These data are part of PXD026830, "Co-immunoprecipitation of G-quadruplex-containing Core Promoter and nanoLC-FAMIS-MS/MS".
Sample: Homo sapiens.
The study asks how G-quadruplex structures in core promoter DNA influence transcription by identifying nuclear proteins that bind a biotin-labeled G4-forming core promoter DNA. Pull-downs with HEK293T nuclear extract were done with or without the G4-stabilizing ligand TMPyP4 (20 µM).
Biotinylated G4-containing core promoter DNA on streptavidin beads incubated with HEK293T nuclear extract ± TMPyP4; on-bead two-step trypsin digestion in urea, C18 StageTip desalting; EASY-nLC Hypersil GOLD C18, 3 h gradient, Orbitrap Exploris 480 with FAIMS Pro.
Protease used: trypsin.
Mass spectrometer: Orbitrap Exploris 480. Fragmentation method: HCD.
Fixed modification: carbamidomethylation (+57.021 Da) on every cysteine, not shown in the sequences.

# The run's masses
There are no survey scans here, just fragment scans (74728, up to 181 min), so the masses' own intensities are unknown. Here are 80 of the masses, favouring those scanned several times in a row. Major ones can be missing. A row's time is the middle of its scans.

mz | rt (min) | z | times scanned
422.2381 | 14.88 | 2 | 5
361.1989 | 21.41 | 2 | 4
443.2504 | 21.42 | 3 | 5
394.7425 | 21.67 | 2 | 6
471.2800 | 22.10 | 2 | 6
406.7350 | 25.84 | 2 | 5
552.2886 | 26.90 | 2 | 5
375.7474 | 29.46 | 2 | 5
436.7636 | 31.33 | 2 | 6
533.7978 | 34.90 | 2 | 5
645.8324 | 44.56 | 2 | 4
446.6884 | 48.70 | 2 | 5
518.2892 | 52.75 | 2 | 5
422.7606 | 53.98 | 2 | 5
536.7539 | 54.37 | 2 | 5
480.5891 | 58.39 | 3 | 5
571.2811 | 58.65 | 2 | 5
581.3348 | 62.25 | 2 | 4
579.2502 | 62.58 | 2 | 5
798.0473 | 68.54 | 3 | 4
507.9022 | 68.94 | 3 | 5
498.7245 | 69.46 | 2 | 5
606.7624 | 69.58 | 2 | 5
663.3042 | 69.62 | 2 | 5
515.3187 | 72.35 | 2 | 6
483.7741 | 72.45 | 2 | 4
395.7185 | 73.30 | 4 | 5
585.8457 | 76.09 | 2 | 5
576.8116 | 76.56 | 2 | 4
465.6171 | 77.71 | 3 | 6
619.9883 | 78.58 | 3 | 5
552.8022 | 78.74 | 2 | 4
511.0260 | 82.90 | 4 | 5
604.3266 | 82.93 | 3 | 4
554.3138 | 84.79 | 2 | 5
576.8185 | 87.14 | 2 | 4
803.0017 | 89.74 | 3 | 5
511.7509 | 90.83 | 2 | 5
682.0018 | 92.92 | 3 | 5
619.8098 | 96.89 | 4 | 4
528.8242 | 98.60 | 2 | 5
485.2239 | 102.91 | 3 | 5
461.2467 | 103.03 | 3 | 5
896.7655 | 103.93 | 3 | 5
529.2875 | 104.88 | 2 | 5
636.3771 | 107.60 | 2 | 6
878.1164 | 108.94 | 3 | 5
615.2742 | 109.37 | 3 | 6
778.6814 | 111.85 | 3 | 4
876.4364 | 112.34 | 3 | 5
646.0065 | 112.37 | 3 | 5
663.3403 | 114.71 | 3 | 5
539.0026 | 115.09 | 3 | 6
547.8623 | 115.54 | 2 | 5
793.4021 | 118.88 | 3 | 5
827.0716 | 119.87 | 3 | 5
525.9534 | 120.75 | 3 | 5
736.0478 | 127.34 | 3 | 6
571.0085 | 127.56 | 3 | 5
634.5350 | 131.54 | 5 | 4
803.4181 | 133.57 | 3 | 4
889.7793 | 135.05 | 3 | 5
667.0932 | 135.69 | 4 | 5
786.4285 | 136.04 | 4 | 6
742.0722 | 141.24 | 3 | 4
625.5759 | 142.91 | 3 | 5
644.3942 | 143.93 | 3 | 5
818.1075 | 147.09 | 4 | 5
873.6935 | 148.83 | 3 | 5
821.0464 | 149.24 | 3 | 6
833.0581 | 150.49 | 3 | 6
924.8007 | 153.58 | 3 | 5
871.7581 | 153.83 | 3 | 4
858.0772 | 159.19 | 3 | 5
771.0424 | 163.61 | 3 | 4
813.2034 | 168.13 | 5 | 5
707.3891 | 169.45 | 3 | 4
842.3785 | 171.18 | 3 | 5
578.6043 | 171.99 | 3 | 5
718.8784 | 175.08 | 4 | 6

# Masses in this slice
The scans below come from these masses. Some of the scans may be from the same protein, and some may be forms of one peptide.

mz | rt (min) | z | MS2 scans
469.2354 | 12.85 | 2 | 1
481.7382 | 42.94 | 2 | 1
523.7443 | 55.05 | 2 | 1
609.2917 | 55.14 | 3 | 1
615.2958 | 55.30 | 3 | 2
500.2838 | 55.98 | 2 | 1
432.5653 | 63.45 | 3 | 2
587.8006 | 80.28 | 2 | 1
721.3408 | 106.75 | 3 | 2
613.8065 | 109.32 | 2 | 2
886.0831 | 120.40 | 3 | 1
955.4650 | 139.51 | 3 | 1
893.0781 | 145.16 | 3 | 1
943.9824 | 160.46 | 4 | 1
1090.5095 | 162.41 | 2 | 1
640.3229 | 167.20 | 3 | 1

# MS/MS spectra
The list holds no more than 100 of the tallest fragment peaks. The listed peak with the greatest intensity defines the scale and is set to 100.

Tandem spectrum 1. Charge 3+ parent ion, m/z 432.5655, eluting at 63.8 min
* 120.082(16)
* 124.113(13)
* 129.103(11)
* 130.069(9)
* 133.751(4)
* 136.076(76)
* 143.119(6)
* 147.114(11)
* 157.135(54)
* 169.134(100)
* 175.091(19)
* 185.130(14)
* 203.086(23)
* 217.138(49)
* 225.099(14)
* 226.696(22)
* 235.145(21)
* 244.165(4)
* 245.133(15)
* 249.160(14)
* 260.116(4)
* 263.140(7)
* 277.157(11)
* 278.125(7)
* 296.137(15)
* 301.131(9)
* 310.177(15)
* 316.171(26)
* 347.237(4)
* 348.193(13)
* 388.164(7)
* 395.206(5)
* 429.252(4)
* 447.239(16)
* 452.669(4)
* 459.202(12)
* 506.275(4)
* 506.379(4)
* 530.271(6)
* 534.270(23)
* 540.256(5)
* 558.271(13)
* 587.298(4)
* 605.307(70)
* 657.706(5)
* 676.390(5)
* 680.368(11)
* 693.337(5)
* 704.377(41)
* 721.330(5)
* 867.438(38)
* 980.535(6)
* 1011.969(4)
Fragment assignments: 147.11 -> y1+, 310.18 -> y2+, 447.24 -> y3+, 534.27 -> y4+, 605.31 -> y5+, 704.38 -> y6+, 867.44 -> y7+, 980.54 -> y8+, 245.13 -> b2+, 316.17 -> b3+, 429.25 -> b4+, 129.10 -> y1-H2O+, 587.30 -> y5-H2O+, 217.14 -> a2+, 157.14 -> internal AL-CO, 175.09 -> internal MA-CO, 185.13 -> internal AL, 203.09 -> internal MA, 225.10 -> internal SH, 235.15 -> internal YV-CO, 249.16 -> internal LY-CO, 263.14 -> internal YV, 277.16 -> internal LY, 278.13 -> internal ASH-H2O, 296.14 -> internal ASH, 301.13 -> internal HY, 348.19 -> internal ALY, 388.16 -> internal SHY, 395.21 -> internal VASH, 459.20 -> internal ASHY, 136.08 -> imm Y
Match: LMALYVASHYK
How sure: 99%
Could also be: none in contention
From: RNA cytidine acetyltransferase (NAT10, Q9H0A0)

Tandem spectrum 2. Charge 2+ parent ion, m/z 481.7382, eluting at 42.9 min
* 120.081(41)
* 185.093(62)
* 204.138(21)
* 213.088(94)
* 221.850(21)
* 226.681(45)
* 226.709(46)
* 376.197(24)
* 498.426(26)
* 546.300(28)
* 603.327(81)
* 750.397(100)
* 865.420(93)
Fragment assignments: 376.20 -> y4+, 546.30 -> y6+, 603.33 -> y7+, 750.40 -> y8+, 865.42 -> y9+, 213.09 -> b2+, 185.09 -> a2+, 120.08 -> imm F
Match: PDFGGLSGGR
How sure: 99%
Could also be: none in contention
From: RNA cytidine acetyltransferase (NAT10, Q9H0A0)

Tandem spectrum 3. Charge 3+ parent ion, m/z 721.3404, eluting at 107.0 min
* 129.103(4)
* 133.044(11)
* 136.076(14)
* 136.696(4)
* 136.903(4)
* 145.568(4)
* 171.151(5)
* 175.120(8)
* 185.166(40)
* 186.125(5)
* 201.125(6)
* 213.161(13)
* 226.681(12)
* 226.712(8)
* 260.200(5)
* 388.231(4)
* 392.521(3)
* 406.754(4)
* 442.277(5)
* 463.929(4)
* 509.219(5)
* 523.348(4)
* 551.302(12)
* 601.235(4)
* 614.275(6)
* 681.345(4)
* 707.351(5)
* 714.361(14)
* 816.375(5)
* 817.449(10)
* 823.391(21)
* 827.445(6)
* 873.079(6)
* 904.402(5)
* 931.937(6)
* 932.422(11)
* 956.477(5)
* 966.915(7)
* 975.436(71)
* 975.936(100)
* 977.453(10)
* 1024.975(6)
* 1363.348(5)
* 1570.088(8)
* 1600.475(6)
Fragment assignments: 175.12 -> y1+, 388.23 -> y3+, 551.30 -> y4+, 714.36 -> y5+, 827.45 -> y6+, 956.48 -> y7+, 823.39 -> y13++, 975.44 -> y16++, 1024.98 -> y17++, 213.16 -> b2+, 966.92 -> y16-NH3++, 185.17 -> a2+, 133.04 -> imm C(cam), 136.08 -> imm Y, 975.94 -> y16++ 13C
Match: IVSGCPLPEACELYYVNR plus a sodium ion in place of a proton (+21.982 Da), site not determined
How sure: 90%
Could also be: none in contention
From: RNA cytidine acetyltransferase (NAT10, Q9H0A0)

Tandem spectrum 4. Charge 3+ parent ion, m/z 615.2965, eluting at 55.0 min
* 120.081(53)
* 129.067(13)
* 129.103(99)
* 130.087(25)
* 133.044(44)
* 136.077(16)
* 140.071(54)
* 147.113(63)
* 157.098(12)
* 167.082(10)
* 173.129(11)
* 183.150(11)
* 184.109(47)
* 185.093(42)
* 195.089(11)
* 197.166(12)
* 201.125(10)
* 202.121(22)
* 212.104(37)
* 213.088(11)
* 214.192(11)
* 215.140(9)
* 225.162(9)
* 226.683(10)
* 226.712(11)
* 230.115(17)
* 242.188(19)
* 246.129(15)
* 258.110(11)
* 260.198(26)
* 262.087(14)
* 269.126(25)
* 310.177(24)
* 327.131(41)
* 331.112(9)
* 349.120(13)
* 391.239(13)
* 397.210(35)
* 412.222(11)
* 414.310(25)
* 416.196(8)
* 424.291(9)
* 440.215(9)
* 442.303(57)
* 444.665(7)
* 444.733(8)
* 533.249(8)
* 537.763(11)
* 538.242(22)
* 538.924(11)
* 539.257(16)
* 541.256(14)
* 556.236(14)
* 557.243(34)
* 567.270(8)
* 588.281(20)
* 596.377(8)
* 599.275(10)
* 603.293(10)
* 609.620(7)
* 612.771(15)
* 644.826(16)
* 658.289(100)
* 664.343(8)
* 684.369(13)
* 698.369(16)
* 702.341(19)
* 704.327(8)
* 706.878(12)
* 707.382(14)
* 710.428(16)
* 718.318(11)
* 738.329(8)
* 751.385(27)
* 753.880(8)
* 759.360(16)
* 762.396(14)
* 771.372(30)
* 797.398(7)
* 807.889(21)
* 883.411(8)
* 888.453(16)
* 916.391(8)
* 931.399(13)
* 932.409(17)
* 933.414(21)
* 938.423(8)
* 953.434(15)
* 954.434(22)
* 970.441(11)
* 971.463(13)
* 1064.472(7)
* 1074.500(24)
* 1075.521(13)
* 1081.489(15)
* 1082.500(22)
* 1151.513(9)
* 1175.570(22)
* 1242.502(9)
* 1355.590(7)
Fragment assignments: 147.11 -> y1+, 260.20 -> y2+, 391.24 -> y3+, 664.34 -> y5+, 751.39 -> y6+, 888.45 -> y7+, 444.73 -> y7++, 1074.50 -> y9+, 537.76 -> y9++, 1175.57 -> y10+, 588.28 -> y10++, 644.83 -> y11++, 702.34 -> y12++, 759.36 -> y13++, 807.89 -> y14++, 538.92 -> y14+++, 230.12 -> b2+, 556.24 -> b5+, 129.10 -> y1-H2O+, 130.09 -> y1-NH3+, 212.10 -> b2-H2O+, 213.09 -> b2-NH3+, 938.42 -> b9-H2O+, 538.24 -> b10-H2O++, 718.32 -> b13-H2O++, 202.12 -> a2+, 609.62 -> p-NH3+++, 327.13 -> internal PND, 440.22 -> internal PNDL, 133.04 -> imm C(cam), 539.26 -> y14+++ 13C
Match: QTPNDLTGEHSCIMLK
How sure: 99%
Could also be: none in contention
From: RNA cytidine acetyltransferase (NAT10, Q9H0A0)
Further peaks fit a co-eluting peptide: KITVPGNFQGHSGAQCITCSYK (4+), giving 242.19 -> b2+, 310.18 -> y2+, 397.21 -> y3+, 442.30 -> b4+, 557.24 -> y4+, 596.38 -> b6+, 658.29 -> y5+, 771.37 -> y6+, 931.40 -> y7+

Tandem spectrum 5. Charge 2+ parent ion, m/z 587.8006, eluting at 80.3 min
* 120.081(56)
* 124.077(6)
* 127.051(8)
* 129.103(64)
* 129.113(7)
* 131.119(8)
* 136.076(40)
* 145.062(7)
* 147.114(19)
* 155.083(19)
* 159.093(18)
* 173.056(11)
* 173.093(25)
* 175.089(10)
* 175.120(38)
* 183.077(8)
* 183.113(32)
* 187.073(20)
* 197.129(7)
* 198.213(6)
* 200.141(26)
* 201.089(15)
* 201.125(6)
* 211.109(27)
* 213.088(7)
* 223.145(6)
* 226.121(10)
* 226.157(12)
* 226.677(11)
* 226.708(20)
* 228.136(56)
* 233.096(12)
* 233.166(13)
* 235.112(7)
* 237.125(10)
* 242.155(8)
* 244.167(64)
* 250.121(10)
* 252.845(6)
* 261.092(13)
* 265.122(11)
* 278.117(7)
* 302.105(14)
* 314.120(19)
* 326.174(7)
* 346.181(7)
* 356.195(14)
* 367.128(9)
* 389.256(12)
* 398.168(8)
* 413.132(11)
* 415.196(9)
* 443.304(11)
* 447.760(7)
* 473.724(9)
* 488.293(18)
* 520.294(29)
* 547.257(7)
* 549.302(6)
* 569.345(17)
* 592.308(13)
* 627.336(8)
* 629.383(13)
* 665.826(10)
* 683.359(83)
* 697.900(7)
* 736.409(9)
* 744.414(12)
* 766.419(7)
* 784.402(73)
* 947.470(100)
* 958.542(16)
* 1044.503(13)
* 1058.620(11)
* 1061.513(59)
Fragment assignments: 175.12 -> y1+, 389.26 -> y3+, 520.29 -> y4+, 683.36 -> y5+, 784.40 -> y6+, 947.47 -> y7+, 1061.51 -> y8+, 228.14 -> b2+, 211.11 -> b2-NH3+, 200.14 -> a2+, 346.18 -> internal MLT, 129.11 -> imm R, 136.08 -> imm Y
Match: INYTYMLTR
How sure: 99%
Could also be: none in contention
From: NF-kappa-B-repressing factor (NKRF, O15226)

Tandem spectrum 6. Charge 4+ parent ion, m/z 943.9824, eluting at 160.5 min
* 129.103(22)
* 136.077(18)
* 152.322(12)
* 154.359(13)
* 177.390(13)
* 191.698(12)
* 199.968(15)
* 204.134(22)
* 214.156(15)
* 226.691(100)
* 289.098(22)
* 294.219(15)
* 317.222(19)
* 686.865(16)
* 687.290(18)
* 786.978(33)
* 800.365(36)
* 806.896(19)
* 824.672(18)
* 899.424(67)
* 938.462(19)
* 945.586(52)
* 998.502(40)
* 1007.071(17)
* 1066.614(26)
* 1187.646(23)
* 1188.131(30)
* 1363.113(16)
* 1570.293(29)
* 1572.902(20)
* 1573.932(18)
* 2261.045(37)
Fragment assignments: 204.13 -> y2+, 317.22 -> y3+, 1066.61 -> y10+, 786.98 -> y15++, 1187.65 -> y22++, 687.29 -> b6+, 800.37 -> b7+, 899.42 -> b8+, 998.50 -> b9+, 129.10 -> y1-H2O+, 136.08 -> imm Y
Match: HTFGEDLVVCQIGMSSYEFPPALKPPEDLVVLGK
How sure: 60%
Could also be: none in contention
From: NF-kappa-B-repressing factor (NKRF, O15226), if the peptide is right

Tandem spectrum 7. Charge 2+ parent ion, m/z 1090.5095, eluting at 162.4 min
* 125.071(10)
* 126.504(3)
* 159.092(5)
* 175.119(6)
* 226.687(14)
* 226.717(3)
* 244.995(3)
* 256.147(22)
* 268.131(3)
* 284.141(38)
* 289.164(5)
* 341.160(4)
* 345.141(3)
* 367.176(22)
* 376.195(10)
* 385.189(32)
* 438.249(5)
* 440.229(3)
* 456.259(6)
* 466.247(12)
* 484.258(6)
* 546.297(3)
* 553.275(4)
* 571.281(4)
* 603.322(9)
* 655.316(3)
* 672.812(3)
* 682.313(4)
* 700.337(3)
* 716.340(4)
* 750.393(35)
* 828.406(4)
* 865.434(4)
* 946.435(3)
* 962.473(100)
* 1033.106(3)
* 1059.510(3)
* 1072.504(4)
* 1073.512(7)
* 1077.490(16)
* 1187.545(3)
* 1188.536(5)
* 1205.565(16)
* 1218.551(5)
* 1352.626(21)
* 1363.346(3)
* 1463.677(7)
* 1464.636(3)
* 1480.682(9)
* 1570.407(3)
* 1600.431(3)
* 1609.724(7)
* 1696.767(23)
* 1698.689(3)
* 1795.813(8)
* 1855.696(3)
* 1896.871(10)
Relative to scan 2, this peptide measures about 1217.54 Da heavier. The peaks in common include scan 2's y4+, y6+, y7+ and y8+.
Fragment assignments: 175.12 -> y1+, 289.16 -> y3+, 376.20 -> y4+, 546.30 -> y6+, 603.32 -> y7+, 750.39 -> y8+, 962.47 -> y10+, 1077.49 -> y11+, 1205.57 -> y12+, 1352.63 -> y13+, 1480.68 -> y14+, 1609.72 -> y15+, 1696.77 -> y16+, 1795.81 -> y17+, 1896.87 -> y18+, 284.14 -> b2+, 385.19 -> b3+, 484.26 -> b4+, 571.28 -> b5+, 700.34 -> b6+, 1218.55 -> b10+, 1187.55 -> y12-H2O+, 1188.54 -> y12-NH3+, 1463.68 -> y14-NH3+, 367.18 -> b3-H2O+, 466.25 -> b4-H2O+, 553.28 -> b5-H2O+, 682.31 -> b6-H2O+, 256.15 -> a2+, 456.26 -> a4+, 345.14 -> internal SEQ, 159.09 -> imm W
Match: PWTVSEQFQDPDFGGLSGGR
How sure: 99%
Could also be: none in contention
From: RNA cytidine acetyltransferase (NAT10, Q9H0A0)

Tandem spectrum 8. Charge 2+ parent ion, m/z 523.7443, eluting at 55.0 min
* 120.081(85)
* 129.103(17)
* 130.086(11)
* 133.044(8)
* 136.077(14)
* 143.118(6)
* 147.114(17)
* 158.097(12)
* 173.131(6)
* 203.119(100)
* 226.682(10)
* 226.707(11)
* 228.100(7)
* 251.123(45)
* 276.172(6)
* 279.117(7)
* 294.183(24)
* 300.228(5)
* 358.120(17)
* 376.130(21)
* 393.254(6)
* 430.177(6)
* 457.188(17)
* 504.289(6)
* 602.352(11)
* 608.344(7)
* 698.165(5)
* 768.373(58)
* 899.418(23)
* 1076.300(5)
Fragment assignments: 147.11 -> y1+, 294.18 -> y2+, 393.25 -> y3+, 608.34 -> y5+, 768.37 -> y6+, 899.42 -> y7+, 279.12 -> b2+, 129.10 -> y1-H2O+, 130.09 -> y1-NH3+, 276.17 -> y2-H2O+, 251.12 -> a2+, 358.12 -> internal CNT-H2O, 376.13 -> internal CNT, 120.08 -> imm F, 133.04 -> imm C(cam)
Match: FMCNTVFK
How sure: 99%
Could also be: none in contention
From: Phosphatidylinositol 4-phosphate 5-kinase type-1 alpha (PIP5K1A, Q99755) (or a close relative)

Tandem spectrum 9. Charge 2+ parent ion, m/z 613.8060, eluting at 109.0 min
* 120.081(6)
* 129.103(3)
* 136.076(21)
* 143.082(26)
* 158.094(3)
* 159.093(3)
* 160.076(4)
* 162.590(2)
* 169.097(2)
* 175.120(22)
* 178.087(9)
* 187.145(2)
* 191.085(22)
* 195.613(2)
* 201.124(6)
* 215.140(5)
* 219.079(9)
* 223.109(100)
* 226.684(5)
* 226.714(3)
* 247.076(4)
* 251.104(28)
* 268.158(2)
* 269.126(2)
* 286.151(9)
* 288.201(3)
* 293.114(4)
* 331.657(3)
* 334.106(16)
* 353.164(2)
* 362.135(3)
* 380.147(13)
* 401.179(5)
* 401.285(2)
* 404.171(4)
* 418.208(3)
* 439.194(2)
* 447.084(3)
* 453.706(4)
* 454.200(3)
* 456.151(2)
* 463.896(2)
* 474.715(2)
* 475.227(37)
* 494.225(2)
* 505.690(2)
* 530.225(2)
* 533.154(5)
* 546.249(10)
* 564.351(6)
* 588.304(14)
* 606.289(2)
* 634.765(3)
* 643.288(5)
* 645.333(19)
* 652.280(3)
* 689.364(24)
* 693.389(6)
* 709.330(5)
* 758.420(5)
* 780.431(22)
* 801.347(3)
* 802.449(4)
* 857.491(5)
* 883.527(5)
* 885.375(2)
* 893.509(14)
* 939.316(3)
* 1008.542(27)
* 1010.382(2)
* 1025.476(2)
Fragment assignments: 175.12 -> y1+, 288.20 -> y2+, 401.29 -> y3+, 564.35 -> y4+, 693.39 -> y5+, 780.43 -> y6+, 893.51 -> y7+, 1008.54 -> y8+, 219.08 -> b2+, 334.11 -> b3+, 158.09 -> y1-NH3+, 191.09 -> a2+, 362.14 -> internal SEY-H2O, 380.15 -> internal SEY, 136.08 -> imm Y
Match: SMDLSEYIIR
How sure: 99%
Could also be: none in contention
From: RNA cytidine acetyltransferase (NAT10, Q9H0A0)

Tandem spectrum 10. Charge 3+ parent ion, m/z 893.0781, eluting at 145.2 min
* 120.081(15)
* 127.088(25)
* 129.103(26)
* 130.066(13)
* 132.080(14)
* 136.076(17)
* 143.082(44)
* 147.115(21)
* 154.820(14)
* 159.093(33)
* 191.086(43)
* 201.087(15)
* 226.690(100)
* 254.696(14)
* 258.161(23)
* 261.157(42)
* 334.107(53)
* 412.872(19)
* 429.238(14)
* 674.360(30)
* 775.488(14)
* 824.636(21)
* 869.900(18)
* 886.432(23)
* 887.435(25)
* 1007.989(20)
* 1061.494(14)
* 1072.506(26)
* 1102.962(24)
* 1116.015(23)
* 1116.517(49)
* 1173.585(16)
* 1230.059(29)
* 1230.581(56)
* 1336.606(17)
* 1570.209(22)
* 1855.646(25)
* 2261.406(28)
Fragment assignments: 147.12 -> y1+, 261.16 -> y2+, 869.90 -> y14++, 1007.99 -> y16++, 1072.51 -> y17++, 1116.02 -> y18++, 1230.06 -> y20++, 334.11 -> b3+, 1102.96 -> b18++, 129.10 -> y1-H2O+, 191.09 -> a2+, 136.08 -> imm Y, 159.09 -> imm W, 1116.52 -> y18++ 13C
Match: SMDLSEYIIRGDDEEWNEVLNK + a sodium ion in place of a proton (+21.982 Da) (site open)
How sure: 40%
Could also be: none in contention
From: RNA cytidine acetyltransferase (NAT10, Q9H0A0), if the peptide is right

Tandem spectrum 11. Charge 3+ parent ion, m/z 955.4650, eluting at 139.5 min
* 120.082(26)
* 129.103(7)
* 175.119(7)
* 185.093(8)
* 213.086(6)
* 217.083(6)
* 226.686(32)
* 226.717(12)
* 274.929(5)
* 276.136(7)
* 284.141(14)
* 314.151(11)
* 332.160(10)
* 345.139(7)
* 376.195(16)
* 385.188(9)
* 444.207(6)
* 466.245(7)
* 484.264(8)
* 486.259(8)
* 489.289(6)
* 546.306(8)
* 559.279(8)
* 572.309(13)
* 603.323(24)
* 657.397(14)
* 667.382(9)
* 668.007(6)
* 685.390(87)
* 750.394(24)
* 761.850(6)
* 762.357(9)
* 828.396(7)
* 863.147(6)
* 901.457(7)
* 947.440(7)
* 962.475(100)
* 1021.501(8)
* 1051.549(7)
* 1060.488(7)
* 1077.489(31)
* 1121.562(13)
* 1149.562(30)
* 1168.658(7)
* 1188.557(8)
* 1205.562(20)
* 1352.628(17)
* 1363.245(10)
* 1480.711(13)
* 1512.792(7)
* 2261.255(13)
Compared with scan 7, the neutral mass is about 684.37 Da heavier. Shared peaks include scan 7's y6+, y7+, y8+, y10+, y11+, y12+, y13+ and y14+.
Fragment assignments: 175.12 -> y1+, 376.20 -> y4+, 489.29 -> y5+, 546.31 -> y6+, 603.32 -> y7+, 750.39 -> y8+, 962.48 -> y10+, 1077.49 -> y11+, 1205.56 -> y12+, 1352.63 -> y13+, 1480.71 -> y14+, 572.31 -> b6+, 685.39 -> b7+, 1168.66 -> b11+, 1512.79 -> b14+, 1188.56 -> b22++, 1060.49 -> y11-NH3+, 667.38 -> b7-H2O+, 1051.55 -> b10-H2O+, 657.40 -> a7+, 185.09 -> internal DP-CO, 213.09 -> internal DP, 217.08 -> internal SE, 276.14 -> internal QF, 284.14 -> internal PW, 385.19 -> internal PWT, 120.08 -> imm F
Match: KASGDLIPWTVSEQFQDPDFGGLSGGR
How sure: 99%
Could also be: none in contention
From: RNA cytidine acetyltransferase (NAT10, Q9H0A0)

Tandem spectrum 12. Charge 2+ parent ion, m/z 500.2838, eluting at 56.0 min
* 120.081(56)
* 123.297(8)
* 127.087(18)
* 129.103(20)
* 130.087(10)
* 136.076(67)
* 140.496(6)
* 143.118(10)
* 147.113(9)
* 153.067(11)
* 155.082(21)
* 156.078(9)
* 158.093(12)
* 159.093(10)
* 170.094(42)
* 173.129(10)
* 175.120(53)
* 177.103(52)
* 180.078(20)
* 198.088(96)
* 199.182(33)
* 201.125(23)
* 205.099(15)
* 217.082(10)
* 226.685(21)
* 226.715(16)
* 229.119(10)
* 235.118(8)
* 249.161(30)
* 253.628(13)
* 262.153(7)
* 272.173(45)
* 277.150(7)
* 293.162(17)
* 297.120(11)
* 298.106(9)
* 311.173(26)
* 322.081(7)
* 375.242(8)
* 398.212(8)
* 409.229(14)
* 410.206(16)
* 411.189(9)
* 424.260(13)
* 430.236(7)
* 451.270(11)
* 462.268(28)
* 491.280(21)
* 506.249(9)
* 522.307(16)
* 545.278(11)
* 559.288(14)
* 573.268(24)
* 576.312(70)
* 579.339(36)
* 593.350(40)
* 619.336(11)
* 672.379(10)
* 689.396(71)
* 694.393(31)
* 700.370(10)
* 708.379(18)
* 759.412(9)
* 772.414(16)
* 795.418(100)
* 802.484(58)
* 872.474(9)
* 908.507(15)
Fragment assignments: 175.12 -> y1+, 262.15 -> y2+, 462.27 -> y4+, 576.31 -> y5+, 689.40 -> y6+, 802.48 -> y7+, 198.09 -> b2+, 311.17 -> b3+, 424.26 -> b4+, 158.09 -> y1-NH3+, 559.29 -> y5-NH3+, 180.08 -> b2-H2O+, 293.16 -> b3-H2O+, 170.09 -> a2+, 491.28 -> p-H2O++
Match: QS(-18.01)ILNSLSR
How sure: 85%
Could also be: none in contention
From: RNA cytidine acetyltransferase (NAT10, Q9H0A0)

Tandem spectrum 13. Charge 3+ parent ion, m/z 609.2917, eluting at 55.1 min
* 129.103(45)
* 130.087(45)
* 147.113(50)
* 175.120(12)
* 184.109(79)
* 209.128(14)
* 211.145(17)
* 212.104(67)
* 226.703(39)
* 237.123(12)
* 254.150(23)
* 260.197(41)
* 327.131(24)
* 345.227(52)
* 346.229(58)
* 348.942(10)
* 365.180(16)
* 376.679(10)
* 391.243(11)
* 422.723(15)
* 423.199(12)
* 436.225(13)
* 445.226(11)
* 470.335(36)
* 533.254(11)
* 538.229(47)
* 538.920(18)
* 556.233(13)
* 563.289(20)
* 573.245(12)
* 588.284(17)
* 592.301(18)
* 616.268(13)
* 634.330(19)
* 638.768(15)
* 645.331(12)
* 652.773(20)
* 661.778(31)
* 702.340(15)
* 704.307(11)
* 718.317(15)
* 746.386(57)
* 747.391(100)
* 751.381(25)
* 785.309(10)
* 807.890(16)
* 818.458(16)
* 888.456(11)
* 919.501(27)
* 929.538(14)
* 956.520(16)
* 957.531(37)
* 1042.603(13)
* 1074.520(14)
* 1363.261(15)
Compared with scan 4, the neutral mass is about 18.01 Da lighter. Shared peaks include scan 4's y2+, y3+, y6+, y7+, y9+, y10++, y12++ and y14++. Shifted by that mass: that scan's b2+ to 212.10, b5+ to 538.23.
Fragment assignments: 147.11 -> y1+, 260.20 -> y2+, 391.24 -> y3+, 751.38 -> y6+, 888.46 -> y7+, 1074.52 -> y9+, 588.28 -> y10++, 702.34 -> y12++, 807.89 -> y14++, 212.10 -> b2+, 423.20 -> b4+, 538.23 -> b5+, 661.78 -> b12++, 718.32 -> b13++, 129.10 -> y1-H2O+, 130.09 -> y1-NH3+, 573.25 -> b11-NH3++, 652.77 -> b12-H2O++, 184.11 -> a2+, 327.13 -> internal PND
Match: QT(-18.01)PNDLTGEHSCIMLK
How sure: 85%
Could also be: none in contention
From: RNA cytidine acetyltransferase (NAT10, Q9H0A0)

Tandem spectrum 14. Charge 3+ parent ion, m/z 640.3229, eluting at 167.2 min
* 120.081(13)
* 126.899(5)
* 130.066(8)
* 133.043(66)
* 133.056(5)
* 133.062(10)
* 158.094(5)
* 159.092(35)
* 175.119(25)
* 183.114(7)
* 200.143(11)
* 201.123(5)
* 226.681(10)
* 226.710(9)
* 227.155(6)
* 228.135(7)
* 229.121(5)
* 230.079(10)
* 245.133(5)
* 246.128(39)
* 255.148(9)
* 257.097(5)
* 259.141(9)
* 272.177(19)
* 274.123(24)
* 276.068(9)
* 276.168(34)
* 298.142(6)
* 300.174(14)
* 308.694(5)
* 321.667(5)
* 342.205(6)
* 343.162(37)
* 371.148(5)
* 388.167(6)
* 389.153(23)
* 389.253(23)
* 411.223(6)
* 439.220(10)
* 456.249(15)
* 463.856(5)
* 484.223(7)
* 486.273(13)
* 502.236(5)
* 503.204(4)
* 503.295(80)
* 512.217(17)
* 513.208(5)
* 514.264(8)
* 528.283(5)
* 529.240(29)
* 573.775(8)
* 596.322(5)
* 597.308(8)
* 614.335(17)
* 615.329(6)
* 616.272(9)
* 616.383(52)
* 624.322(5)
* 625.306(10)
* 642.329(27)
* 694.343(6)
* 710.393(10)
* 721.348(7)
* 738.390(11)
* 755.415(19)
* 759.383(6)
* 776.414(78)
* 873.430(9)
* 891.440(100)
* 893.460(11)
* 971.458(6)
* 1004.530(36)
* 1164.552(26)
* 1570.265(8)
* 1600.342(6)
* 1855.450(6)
Fragment assignments: 175.12 -> y1+, 276.17 -> y2+, 389.25 -> y3+, 503.30 -> y4+, 616.38 -> y5+, 308.69 -> y5++, 776.41 -> y6+, 891.44 -> y7+, 1004.53 -> y8+, 1164.55 -> y9+, 300.17 -> b2+, 529.24 -> b4+, 642.33 -> b5+, 755.42 -> b6+, 158.09 -> y1-NH3+, 259.14 -> y2-NH3+, 486.27 -> y4-NH3+, 759.38 -> y6-NH3+, 873.43 -> y7-H2O+, 573.78 -> y9-H2O++, 512.22 -> b4-NH3+, 624.32 -> b5-H2O+, 625.31 -> b5-NH3+, 738.39 -> b6-NH3+, 272.18 -> a2+, 614.34 -> a5+, 201.12 -> internal DL-CO, 228.14 -> internal LN, 229.12 -> internal DL, 230.08 -> internal ND, 246.13 -> internal LC-CO, 274.12 -> internal LC, 276.07 -> internal DC, 342.21 -> internal DLL, 343.16 -> internal LND, 388.17 -> internal CLN, 389.15 -> internal CLD, 456.25 -> internal LNDL, 502.24 -> internal DLLC, 133.04 -> imm C(cam), 159.09 -> imm W
Match: WLNDLLCLDCLNITR
How sure: 99%
Could also be: none in contention
From: RNA cytidine acetyltransferase (NAT10, Q9H0A0)

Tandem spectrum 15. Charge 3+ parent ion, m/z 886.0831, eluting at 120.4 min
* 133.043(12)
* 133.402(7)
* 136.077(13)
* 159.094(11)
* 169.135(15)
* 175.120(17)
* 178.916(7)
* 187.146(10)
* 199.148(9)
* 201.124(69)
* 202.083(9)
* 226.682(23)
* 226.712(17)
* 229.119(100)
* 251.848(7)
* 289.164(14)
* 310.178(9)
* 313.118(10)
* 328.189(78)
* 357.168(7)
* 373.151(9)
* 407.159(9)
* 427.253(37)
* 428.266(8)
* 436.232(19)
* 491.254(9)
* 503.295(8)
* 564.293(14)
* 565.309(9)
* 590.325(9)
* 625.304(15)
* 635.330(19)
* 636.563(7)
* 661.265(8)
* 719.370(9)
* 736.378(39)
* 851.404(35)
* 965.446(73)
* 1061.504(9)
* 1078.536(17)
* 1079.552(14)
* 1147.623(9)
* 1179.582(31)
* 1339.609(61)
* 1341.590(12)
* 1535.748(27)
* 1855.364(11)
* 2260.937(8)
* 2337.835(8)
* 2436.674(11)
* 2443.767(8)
Fragment assignments: 175.12 -> y1+, 289.16 -> y2+, 436.23 -> y3+, 564.29 -> y4+, 635.33 -> y5+, 736.38 -> y6+, 851.40 -> y7+, 965.45 -> y8+, 1078.54 -> y9+, 1179.58 -> y10+, 1339.61 -> y11+, 1535.75 -> y13+, 229.12 -> b2+, 328.19 -> b3+, 427.25 -> b4+, 590.33 -> b5+, 719.37 -> b6+, 1061.50 -> y9-NH3+, 310.18 -> b3-H2O+, 201.12 -> a2+, 202.08 -> internal NS, 407.16 -> internal YEN, 491.25 -> internal VVYE, 133.04 -> imm C(cam), 136.08 -> imm Y
Match: DLVVYENSSNPVCTLNDTAQFNR
How sure: 99%
Could also be: none in contention
From: NF-kappa-B-repressing factor (NKRF, O15226)

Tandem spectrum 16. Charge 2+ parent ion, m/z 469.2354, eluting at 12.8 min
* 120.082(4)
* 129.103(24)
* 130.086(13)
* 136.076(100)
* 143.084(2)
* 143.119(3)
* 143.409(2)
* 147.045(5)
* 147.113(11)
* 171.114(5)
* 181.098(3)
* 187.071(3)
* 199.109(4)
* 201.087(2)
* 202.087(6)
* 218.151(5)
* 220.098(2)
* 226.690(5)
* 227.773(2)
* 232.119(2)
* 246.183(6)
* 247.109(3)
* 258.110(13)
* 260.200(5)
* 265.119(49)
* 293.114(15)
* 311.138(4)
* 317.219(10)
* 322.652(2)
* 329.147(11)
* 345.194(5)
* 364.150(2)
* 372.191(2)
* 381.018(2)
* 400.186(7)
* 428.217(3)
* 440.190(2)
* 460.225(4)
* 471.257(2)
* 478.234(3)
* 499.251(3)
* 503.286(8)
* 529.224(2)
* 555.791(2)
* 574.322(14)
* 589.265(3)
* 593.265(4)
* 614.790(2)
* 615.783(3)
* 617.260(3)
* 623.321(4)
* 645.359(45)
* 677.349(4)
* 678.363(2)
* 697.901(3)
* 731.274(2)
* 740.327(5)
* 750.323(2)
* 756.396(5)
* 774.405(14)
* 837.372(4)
Fragment assignments: 147.11 -> y1+, 246.18 -> y2+, 317.22 -> y3+, 503.29 -> y5+, 574.32 -> y6+, 645.36 -> y7+, 774.41 -> y8+, 293.11 -> b2+, 364.15 -> b3+, 129.10 -> y1-H2O+, 130.09 -> y1-NH3+, 756.40 -> y8-H2O+, 265.12 -> a2+, 143.08 -> internal AA, 143.12 -> internal AV-CO, 171.11 -> internal AV, 187.07 -> internal GE, 201.09 -> internal EA, 258.11 -> internal AGE, 329.15 -> internal EAAG, 136.08 -> imm Y
Match: YEAAGEAVK
How sure: 99%
Could also be: none in contention
From: NF-kappa-B-repressing factor (NKRF, O15226)

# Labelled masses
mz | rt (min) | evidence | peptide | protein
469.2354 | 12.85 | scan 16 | YEAAGEAVK | NKRF
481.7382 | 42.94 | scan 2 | PDFGGLSGGR | NAT10
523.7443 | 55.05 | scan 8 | FMCNTVFK | PIP5K1A (or a close relative)
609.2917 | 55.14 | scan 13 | QT(-18.01)PNDLTGEHSCIMLK | NAT10
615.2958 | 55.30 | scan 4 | QTPNDLTGEHSCIMLK | NAT10
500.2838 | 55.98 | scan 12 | QS(-18.01)ILNSLSR | NAT10
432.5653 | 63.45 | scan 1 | LMALYVASHYK | NAT10
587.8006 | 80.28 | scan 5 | INYTYMLTR | NKRF
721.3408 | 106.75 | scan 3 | IVSGCPLPEACELYYVNR with a sodium ion in place of a proton (+21.982 Da) (unlocalised) | NAT10
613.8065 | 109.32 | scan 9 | SMDLSEYIIR | NAT10
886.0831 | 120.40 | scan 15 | DLVVYENSSNPVCTLNDTAQFNR | NKRF
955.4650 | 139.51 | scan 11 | KASGDLIPWTVSEQFQDPDFGGLSGGR | NAT10
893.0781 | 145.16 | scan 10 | SMDLSEYIIRGDDEEWNEVLNK plus a sodium ion in place of a proton (+21.982 Da), site not determined (only a guess) | NAT10, if the peptide is right
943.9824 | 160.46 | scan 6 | HTFGEDLVVCQIGMSSYEFPPALKPPEDLVVLGK (uncertain) | NKRF, if the peptide is right
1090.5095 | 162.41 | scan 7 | PWTVSEQFQDPDFGGLSGGR | NAT10
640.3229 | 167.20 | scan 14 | WLNDLLCLDCLNITR | NAT10

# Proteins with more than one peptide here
- Scans 1, 2, 3, 4, 7, 9, 11, 12, 13 and 14: 9 peptides of RNA cytidine acetyltransferase (NAT10, Q9H0A0). These scans cover residues 480-512, 529-539, 588-596, 599-625, 735-750 and 957-966 of its 1025 residues. Scan 10 may belong here too.
- Scans 5, 15 and 16: 3 peptides of NF-kappa-B-repressing factor (NKRF, O15226). These scans cover residues 197-205, 441-463 and 501-509 of its 690 residues. Scan 6 may belong here too.